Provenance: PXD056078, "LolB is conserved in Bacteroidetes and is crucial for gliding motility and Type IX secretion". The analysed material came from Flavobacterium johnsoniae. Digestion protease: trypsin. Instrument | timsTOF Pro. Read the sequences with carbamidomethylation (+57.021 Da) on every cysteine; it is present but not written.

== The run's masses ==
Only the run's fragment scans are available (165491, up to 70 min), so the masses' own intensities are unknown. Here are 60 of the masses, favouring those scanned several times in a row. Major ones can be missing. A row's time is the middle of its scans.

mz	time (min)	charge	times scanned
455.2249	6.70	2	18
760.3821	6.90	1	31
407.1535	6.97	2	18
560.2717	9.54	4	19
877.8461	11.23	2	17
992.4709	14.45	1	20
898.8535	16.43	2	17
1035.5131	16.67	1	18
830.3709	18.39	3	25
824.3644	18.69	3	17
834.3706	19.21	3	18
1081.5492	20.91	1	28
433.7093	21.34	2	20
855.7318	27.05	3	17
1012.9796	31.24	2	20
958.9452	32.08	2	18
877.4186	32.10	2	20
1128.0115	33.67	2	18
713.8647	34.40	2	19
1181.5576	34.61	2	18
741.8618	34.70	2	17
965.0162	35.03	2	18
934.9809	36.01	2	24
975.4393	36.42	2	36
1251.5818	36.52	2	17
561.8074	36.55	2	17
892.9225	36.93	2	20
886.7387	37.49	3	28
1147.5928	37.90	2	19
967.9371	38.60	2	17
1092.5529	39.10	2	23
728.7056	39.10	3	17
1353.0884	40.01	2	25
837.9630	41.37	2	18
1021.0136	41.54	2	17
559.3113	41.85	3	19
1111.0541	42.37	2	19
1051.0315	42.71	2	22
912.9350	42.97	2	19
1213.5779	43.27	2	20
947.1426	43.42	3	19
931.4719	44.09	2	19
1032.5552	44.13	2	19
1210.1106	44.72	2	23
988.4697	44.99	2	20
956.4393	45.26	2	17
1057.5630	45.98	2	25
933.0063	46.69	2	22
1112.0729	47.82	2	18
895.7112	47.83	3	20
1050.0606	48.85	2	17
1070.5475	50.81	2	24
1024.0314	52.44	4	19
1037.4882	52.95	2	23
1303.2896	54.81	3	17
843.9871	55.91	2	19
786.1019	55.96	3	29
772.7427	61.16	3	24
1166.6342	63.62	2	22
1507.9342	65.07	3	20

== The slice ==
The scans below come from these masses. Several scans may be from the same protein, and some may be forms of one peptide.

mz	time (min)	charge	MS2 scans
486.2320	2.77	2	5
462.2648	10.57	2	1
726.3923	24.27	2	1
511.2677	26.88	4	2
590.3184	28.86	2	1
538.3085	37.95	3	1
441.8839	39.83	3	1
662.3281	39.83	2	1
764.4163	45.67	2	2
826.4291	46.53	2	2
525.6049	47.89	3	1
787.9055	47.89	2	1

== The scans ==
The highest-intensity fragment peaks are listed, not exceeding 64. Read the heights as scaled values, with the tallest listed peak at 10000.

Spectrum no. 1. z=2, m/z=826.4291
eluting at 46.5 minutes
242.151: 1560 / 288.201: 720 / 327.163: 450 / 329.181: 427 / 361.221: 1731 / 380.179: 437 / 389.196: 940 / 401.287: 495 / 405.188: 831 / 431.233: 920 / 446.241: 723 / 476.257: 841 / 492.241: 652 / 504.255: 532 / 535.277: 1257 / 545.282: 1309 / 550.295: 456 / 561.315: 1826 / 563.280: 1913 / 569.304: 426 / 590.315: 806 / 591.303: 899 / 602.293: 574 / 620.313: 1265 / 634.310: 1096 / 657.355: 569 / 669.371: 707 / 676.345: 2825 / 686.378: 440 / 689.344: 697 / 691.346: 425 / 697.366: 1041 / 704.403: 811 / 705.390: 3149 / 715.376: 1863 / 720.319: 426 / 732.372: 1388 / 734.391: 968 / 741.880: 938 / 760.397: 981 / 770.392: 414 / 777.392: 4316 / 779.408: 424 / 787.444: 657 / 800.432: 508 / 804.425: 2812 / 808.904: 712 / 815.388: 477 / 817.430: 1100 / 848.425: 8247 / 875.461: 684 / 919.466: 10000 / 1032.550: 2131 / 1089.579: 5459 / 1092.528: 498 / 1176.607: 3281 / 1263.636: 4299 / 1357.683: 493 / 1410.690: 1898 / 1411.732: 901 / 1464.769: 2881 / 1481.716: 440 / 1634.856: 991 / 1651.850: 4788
Interpretation: GLAFSSGLAATDCILR
Confidence in the match: 99%
Ions assigned:
m/z 242.151: b(3)
m/z 288.201: y(2)
m/z 329.181: int(SGLA)
m/z 401.287: y(3)
m/z 476.257: b(5)
m/z 545.282: y(10)++
m/z 561.315: y(4)
m/z 563.280: b(6)
m/z 602.293: b(7)-H2O
m/z 620.313: b(7)
m/z 676.345: y(5)
m/z 715.376: b(8)-H2O
m/z 732.372: y(14)-H2O++
m/z 777.392: y(6)
m/z 804.425: b(9)
m/z 817.430: prec-H2O++
m/z 848.425: y(7)
m/z 875.461: b(10)
m/z 919.466: y(8)
m/z 1032.550: y(9)
m/z 1089.579: y(10)
m/z 1176.607: y(11)
m/z 1263.636: y(12)
m/z 1410.690: y(13)
m/z 1481.716: y(14)
m/z 1651.850: prec

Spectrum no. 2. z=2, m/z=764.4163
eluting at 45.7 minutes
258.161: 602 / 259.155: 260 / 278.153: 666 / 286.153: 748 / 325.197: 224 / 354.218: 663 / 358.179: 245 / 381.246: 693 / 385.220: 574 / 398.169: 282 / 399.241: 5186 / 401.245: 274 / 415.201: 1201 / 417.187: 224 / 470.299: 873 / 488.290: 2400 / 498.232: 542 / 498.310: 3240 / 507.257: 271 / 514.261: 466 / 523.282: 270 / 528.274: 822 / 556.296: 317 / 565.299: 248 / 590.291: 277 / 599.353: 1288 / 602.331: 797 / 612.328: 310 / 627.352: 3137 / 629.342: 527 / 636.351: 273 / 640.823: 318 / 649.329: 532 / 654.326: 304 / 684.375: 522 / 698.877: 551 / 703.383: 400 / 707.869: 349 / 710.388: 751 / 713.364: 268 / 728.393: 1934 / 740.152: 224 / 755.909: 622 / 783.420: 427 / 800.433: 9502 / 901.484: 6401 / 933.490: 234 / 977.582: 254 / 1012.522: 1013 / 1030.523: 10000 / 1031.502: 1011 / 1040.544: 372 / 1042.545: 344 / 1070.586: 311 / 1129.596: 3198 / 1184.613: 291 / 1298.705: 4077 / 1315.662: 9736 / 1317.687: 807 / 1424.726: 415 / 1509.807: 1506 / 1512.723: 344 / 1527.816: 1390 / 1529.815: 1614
Interpretation: LVWVETPTNPLMK
Confidence in the match: 99%
Ions assigned:
m/z 258.161: int(VW-CO)
m/z 278.153: y(2)
m/z 286.153: int(VW)
m/z 385.220: int(VWV)
m/z 399.241: b(3)
m/z 488.290: y(4)
m/z 498.310: b(4)
m/z 507.257: y(9)-NH3++
m/z 556.296: y(10)-H2O++
m/z 565.299: y(10)++
m/z 599.353: a(5)
m/z 602.331: y(5)
m/z 627.352: b(5)
m/z 649.329: y(11)-H2O++
m/z 654.326: int(PTNPLM)
m/z 698.877: y(12)-H2O++
m/z 703.383: y(6)
m/z 707.869: y(12)++
m/z 710.388: b(6)-H2O
m/z 728.393: b(6)
m/z 755.909: prec-NH3++
m/z 783.420: y(7)-NH3
m/z 800.433: y(7)
m/z 901.484: y(8)
m/z 1012.522: y(9)-H2O
m/z 1030.523: y(9)
m/z 1040.544: b(9)
m/z 1129.596: y(10)
m/z 1315.662: y(11)
m/z 1527.816: prec

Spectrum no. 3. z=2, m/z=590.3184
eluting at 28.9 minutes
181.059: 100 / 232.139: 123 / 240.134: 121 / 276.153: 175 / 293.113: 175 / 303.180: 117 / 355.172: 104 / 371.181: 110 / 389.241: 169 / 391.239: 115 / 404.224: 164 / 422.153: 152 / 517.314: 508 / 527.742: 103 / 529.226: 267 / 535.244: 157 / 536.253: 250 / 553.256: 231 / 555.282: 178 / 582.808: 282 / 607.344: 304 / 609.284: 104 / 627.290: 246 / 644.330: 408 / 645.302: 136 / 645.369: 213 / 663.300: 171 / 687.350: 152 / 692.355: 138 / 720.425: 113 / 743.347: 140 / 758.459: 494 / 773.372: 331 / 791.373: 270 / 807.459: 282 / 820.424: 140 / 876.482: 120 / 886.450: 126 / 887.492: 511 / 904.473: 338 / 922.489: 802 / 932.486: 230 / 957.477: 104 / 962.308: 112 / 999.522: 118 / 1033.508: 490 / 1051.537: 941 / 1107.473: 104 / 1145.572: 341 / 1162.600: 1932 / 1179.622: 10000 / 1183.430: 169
Interpretation: KEDSIAFLEK
Confidence in the match: 99%
Ions assigned:
m/z 240.134: b(2)-H2O
m/z 276.153: y(2)
m/z 389.241: y(3)
m/z 555.282: b(5)-H2O
m/z 607.344: y(5)
m/z 627.290: b(6)-NH3
m/z 644.330: b(6)
m/z 720.425: y(6)
m/z 773.372: b(7)-H2O
m/z 807.459: y(7)
m/z 876.482: a(8)
m/z 886.450: b(8)-H2O
m/z 904.473: b(8)
m/z 922.489: y(8)
m/z 1033.508: b(9)
m/z 1051.537: y(9)
m/z 1179.622: prec
Looks chimeric with: YEELQITAGR, charge 2, m/z 590.30; its peaks: y(2) 232.139, b(2) 293.113, y(4) 404.224, b(3) 422.153, y(6) 645.369, b(5) 663.300, y(8) 887.492

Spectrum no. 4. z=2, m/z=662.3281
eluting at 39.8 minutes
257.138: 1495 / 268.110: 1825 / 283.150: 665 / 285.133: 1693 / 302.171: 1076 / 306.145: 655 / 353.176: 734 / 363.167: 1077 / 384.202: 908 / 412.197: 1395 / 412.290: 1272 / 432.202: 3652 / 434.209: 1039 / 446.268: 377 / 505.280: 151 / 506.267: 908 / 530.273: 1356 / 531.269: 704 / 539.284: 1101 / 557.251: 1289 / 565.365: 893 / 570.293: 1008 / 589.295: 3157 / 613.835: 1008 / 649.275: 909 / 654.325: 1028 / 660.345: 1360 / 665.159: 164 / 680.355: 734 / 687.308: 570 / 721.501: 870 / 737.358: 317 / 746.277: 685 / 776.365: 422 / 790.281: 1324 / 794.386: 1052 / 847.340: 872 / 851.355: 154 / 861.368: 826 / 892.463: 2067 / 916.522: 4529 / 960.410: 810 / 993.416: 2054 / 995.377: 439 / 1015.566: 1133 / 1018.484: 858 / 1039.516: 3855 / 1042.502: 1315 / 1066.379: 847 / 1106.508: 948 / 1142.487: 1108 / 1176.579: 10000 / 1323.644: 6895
Interpretation: FHFVDMTDLAK
Confidence in the match: 70%
Runners-up: FHFVDMTDIAK (confidence 30%)
Mass alone cannot separate the I and L versions.
Ions assigned (first sequence):
m/z 257.138: a(2)
m/z 285.133: b(2)
m/z 384.202: int(HFV)
m/z 432.202: b(3)
m/z 446.268: y(4)
m/z 530.273: y(5)-NH3
m/z 531.269: b(4)
m/z 660.345: y(6)-H2O
m/z 776.365: y(7)-NH3
m/z 993.416: b(8)
m/z 1039.516: y(9)
m/z 1106.508: b(9)
m/z 1176.579: y(10)
m/z 1323.644: prec

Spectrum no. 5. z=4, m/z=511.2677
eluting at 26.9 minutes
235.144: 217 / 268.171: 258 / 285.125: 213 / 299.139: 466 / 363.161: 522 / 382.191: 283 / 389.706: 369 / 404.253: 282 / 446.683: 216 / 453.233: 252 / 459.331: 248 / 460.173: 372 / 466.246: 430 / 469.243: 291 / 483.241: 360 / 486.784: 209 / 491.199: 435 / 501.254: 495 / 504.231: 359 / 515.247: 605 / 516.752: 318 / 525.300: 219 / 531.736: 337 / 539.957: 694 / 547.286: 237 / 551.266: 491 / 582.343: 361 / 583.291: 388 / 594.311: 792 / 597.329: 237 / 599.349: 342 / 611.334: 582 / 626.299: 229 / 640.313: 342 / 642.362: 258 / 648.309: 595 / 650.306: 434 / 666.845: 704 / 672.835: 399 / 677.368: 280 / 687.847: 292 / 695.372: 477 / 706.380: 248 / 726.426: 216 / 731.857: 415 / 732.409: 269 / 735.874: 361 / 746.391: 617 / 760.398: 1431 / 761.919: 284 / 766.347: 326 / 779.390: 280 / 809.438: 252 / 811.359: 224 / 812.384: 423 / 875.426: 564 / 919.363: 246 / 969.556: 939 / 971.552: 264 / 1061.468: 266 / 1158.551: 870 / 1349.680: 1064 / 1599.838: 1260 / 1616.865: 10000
Interpretation: VYYPGLENHPFHEIAKK
Confidence in the match: 90%
Ions assigned:
m/z 235.144: a(2)
m/z 382.191: int(HPF)
m/z 459.331: y(4)
m/z 648.309: int(PGLENH)
m/z 650.306: b(11)-H2O++
m/z 666.845: y(11)-NH3++
m/z 760.398: y(13)++
m/z 875.426: b(15)-H2O++
m/z 969.556: y(8)
m/z 1599.838: y(14)-NH3
m/z 1616.865: y(14)

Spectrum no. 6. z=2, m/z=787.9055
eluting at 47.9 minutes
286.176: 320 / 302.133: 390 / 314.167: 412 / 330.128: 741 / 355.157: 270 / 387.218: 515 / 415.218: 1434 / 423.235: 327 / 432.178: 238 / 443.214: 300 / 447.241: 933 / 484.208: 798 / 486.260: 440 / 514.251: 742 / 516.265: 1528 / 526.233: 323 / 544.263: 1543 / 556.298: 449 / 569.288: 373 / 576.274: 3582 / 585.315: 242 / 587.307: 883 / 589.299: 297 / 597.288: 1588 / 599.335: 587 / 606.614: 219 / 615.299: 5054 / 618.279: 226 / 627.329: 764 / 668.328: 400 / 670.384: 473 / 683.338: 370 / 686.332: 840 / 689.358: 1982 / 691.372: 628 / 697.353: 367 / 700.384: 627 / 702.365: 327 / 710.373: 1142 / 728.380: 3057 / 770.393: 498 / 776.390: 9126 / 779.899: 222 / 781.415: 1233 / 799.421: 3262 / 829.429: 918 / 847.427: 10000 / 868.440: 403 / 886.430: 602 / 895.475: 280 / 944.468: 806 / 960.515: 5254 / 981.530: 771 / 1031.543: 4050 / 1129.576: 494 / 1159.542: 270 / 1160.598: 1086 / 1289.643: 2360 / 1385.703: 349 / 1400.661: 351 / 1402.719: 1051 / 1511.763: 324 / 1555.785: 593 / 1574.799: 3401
Interpretation: TALEEALASIENGTR
Confidence in the match: 99%
Ions assigned:
m/z 286.176: b(3)
m/z 330.128: int(EEA)
m/z 415.218: b(4)
m/z 443.214: int(ALEE)
m/z 516.265: a(5)
m/z 544.263: b(5)
m/z 576.274: y(5)
m/z 587.307: a(6)
m/z 597.288: b(6)-H2O
m/z 615.299: b(6)
m/z 689.358: y(6)
m/z 700.384: a(7)
m/z 710.373: b(7)-H2O
m/z 728.380: b(7)
m/z 776.390: y(7)
m/z 781.415: b(8)-H2O
m/z 799.421: b(8)
m/z 847.427: y(8)
m/z 868.440: b(9)-H2O
m/z 960.515: y(9)
m/z 981.530: b(10)-H2O
m/z 1031.543: y(10)
m/z 1160.598: y(11)
m/z 1289.643: y(12)
m/z 1385.703: y(13)-NH3
m/z 1402.719: y(13)
m/z 1574.799: prec

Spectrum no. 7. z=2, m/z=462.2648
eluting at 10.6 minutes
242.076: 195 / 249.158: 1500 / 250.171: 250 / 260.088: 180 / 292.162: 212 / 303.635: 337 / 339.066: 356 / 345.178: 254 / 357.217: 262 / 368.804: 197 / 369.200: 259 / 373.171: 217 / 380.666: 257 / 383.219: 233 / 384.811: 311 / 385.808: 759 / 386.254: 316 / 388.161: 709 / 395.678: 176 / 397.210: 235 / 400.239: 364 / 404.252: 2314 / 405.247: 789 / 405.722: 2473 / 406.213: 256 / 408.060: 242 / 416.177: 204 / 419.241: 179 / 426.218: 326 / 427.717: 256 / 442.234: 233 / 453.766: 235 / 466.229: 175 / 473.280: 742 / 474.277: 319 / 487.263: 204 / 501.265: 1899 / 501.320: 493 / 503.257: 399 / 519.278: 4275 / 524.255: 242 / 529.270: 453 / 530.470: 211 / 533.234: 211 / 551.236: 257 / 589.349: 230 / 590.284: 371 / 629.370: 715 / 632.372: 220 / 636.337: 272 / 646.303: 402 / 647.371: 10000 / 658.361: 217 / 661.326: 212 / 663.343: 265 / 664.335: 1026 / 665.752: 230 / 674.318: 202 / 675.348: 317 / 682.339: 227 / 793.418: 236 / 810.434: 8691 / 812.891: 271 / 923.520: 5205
Interpretation: IYKDSGIK
Confidence in the match: 98%
Ions assigned:
m/z 242.076: int(DSG-H2O)
m/z 249.158: a(2)
m/z 260.088: int(DSG)
m/z 373.171: int(DSGI)
m/z 397.210: y(7)-NH3++
m/z 404.252: y(4)
m/z 405.247: b(3)
m/z 405.722: y(7)++
m/z 501.265: y(5)-H2O
m/z 503.257: b(4)-NH3
m/z 519.278: y(5)
m/z 590.284: b(5)-NH3
m/z 629.370: y(6)-H2O
m/z 636.337: a(6)
m/z 647.371: y(6)
m/z 664.335: b(6)
m/z 793.418: y(7)-NH3
m/z 810.434: y(7)
m/z 923.520: prec

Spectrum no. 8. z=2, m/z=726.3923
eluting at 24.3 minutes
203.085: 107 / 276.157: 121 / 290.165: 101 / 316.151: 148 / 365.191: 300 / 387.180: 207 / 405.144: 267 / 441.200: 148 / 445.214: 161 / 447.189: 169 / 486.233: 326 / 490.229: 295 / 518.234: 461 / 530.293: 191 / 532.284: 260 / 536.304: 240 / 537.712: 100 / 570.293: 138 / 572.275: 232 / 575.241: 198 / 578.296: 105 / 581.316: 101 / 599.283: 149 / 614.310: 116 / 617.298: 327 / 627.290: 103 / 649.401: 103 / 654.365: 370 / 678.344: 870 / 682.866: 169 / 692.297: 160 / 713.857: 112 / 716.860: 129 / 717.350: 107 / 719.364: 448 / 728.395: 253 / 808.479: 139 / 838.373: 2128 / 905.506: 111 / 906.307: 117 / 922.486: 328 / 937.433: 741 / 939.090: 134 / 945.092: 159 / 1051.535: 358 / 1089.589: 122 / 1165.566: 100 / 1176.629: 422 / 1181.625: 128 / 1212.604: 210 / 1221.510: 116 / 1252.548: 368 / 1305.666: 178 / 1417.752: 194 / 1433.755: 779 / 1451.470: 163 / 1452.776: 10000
Against scan 3, this peptide measures about 272.15 Da heavier. Recurring here: that scan's y(2), y(8) and y(9). Moved by the same mass: scan 3's b(8) to 1176.629 (b(11) here), b(9) to 1305.666 (b(12) here).
Interpretation: SGKKEDSIAFLEK
Confidence in the match: 90%
Ions assigned:
m/z 276.157: y(2)
m/z 530.293: b(5)
m/z 532.284: b(10)++
m/z 536.304: y(4)
m/z 581.316: y(10)-H2O++
m/z 654.365: y(11)++
m/z 682.866: y(12)++
m/z 922.486: y(8)
m/z 1051.535: y(9)
m/z 1176.629: b(11)
m/z 1305.666: b(12)

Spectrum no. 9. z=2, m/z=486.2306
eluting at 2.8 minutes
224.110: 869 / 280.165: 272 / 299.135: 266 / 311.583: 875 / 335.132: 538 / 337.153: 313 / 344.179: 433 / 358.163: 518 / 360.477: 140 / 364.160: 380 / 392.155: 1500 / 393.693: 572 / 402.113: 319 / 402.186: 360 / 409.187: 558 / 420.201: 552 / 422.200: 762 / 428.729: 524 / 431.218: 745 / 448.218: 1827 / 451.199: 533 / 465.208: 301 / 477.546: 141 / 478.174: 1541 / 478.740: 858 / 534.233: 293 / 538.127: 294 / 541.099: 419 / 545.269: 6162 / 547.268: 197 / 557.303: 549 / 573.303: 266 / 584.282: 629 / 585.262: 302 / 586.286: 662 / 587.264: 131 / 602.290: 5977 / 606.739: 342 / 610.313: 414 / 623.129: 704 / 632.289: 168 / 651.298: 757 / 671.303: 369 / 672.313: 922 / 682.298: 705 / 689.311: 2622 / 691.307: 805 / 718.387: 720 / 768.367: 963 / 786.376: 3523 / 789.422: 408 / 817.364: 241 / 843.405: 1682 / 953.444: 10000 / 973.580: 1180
Interpretation: unidentified

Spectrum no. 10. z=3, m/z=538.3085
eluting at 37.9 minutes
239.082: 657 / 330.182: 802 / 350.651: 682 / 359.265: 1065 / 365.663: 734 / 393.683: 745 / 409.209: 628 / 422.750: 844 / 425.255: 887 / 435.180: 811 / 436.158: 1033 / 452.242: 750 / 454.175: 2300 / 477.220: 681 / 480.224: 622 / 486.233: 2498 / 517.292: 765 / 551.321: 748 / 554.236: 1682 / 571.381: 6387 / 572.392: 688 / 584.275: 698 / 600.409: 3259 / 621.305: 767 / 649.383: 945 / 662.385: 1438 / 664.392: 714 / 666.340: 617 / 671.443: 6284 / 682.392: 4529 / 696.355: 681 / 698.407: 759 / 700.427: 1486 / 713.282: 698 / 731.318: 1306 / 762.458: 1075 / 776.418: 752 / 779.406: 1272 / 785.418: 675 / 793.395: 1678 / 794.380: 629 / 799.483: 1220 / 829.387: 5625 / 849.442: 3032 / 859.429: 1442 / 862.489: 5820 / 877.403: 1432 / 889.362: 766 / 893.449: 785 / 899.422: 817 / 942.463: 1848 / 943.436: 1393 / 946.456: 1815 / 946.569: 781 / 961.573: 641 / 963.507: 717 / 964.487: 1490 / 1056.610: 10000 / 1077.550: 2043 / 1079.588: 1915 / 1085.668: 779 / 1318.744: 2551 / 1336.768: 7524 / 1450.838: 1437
Interpretation: YLGGHSDVIAGALIVK
Confidence in the match: 90%
Ions assigned:
m/z 359.265: y(3)
m/z 365.663: b(7)++
m/z 600.409: y(6)
m/z 671.443: y(7)
m/z 829.387: b(8)
m/z 942.463: b(9)
m/z 1085.668: y(11)
m/z 1318.744: y(14)-H2O
m/z 1336.768: y(14)

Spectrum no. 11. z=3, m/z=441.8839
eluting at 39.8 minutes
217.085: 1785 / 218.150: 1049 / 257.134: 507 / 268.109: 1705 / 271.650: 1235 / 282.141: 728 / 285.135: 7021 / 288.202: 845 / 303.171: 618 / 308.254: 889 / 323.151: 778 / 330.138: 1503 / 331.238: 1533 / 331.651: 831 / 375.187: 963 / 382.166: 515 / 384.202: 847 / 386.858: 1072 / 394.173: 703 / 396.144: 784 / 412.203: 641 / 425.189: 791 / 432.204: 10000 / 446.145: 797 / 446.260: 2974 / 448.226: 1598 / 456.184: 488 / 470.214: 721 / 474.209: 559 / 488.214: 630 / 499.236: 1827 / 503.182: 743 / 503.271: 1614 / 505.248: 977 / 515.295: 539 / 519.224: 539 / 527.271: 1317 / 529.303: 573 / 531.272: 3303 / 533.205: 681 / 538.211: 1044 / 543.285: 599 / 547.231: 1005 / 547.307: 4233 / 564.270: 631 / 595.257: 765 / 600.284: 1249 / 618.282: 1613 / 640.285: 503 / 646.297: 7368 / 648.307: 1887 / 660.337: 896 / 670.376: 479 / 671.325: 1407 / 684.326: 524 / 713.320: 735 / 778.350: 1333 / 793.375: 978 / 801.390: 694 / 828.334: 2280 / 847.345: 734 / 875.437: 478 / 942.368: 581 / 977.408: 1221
Interpretation: FHFVDMTDLAK
Confidence in the match: 70%
Runners-up: FHFVDMTDIAK (confidence 30%)
Mass alone cannot separate the I and L versions.
Ions assigned (first sequence):
m/z 218.150: y(2)
m/z 257.134: b(4)-H2O++
m/z 285.135: b(2)
m/z 331.238: y(3)
m/z 384.202: int(HFV)
m/z 432.204: b(3)
m/z 446.260: y(4)
m/z 529.303: y(5)-H2O
m/z 531.272: b(4)
m/z 547.307: y(5)
m/z 646.297: b(5)
m/z 660.337: y(6)-H2O
m/z 793.375: y(7)

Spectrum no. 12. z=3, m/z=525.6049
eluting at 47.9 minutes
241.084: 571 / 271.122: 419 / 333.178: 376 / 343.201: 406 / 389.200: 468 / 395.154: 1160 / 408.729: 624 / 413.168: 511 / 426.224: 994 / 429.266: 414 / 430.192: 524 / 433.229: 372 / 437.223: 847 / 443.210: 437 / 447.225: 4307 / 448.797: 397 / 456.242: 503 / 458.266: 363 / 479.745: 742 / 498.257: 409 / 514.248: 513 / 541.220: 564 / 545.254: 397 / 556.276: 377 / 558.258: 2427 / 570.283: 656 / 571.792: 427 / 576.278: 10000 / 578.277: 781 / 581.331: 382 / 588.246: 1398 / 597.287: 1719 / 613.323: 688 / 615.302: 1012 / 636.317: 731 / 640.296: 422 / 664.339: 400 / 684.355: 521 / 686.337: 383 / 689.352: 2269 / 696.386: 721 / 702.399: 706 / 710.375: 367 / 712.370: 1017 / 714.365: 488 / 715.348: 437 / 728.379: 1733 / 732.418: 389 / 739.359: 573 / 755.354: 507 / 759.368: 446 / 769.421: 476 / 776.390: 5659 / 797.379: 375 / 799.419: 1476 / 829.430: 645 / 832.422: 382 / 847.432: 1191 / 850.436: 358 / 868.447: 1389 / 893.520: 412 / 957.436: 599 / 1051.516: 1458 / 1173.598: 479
Same neutral mass as scan 6, in a different charge state and at about the same time. The peaks in common include that scan's b(6), b(7), b(8), y(5), y(6), y(7) and y(8).
Interpretation: TALEEALASIENGTR
Confidence in the match: 90%
Ions assigned:
m/z 443.210: int(ALEE)
m/z 447.225: y(4)
m/z 558.258: y(5)-H2O
m/z 571.792: y(11)-H2O++
m/z 576.278: y(5)
m/z 597.287: b(6)-H2O
m/z 615.302: b(6)
m/z 636.317: y(12)-H2O++
m/z 689.352: y(6)
m/z 710.375: b(7)-H2O
m/z 728.379: b(7)
m/z 759.368: y(7)-NH3
m/z 776.390: y(7)
m/z 799.419: b(8)
m/z 829.430: y(8)-H2O
m/z 847.432: y(8)
m/z 868.447: b(9)-H2O

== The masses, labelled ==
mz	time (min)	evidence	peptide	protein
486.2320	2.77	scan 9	not assigned	-
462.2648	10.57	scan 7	IYKDSGIK	Cystathionine gamma-lyase (A0A1M5S338)
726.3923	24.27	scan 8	SGKKEDSIAFLEK	Cystathionine gamma-lyase (A0A1M5S338)
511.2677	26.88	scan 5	VYYPGLENHPFHEIAKK	Cystathionine gamma-lyase (A0A1M5S338)
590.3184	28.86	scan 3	KEDSIAFLEK	Cystathionine gamma-lyase (A0A1M5S338)
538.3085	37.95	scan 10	YLGGHSDVIAGALIVK	Cystathionine gamma-lyase (A0A1M5S338)
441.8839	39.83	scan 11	FHFVDMTDLAK (I or L uncertain)	Cystathionine gamma-lyase (A0A1M5S338)
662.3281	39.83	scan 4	FHFVDMTDLAK (I or L uncertain)	Cystathionine gamma-lyase (A0A1M5S338)
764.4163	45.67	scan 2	LVWVETPTNPLMK	Cystathionine gamma-lyase (A0A1M5S338)
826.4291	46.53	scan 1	GLAFSSGLAATDCILR	Cystathionine gamma-lyase (A0A1M5S338)
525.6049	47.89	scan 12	TALEEALASIENGTR	Cystathionine gamma-lyase (A0A1M5S338)
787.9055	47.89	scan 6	TALEEALASIENGTR	Cystathionine gamma-lyase (A0A1M5S338)

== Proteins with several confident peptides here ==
- Scans 1, 2, 3, 4, 5, 6, 7, 8, 10, 11 and 12: 9 peptides of Cystathionine gamma-lyase (SAMN05444388_109104, A0A1M5S338). These scans cover residues 54-84, 109-127, 138-150, 197-212, 273-289 and 304-316 of its 380 residues.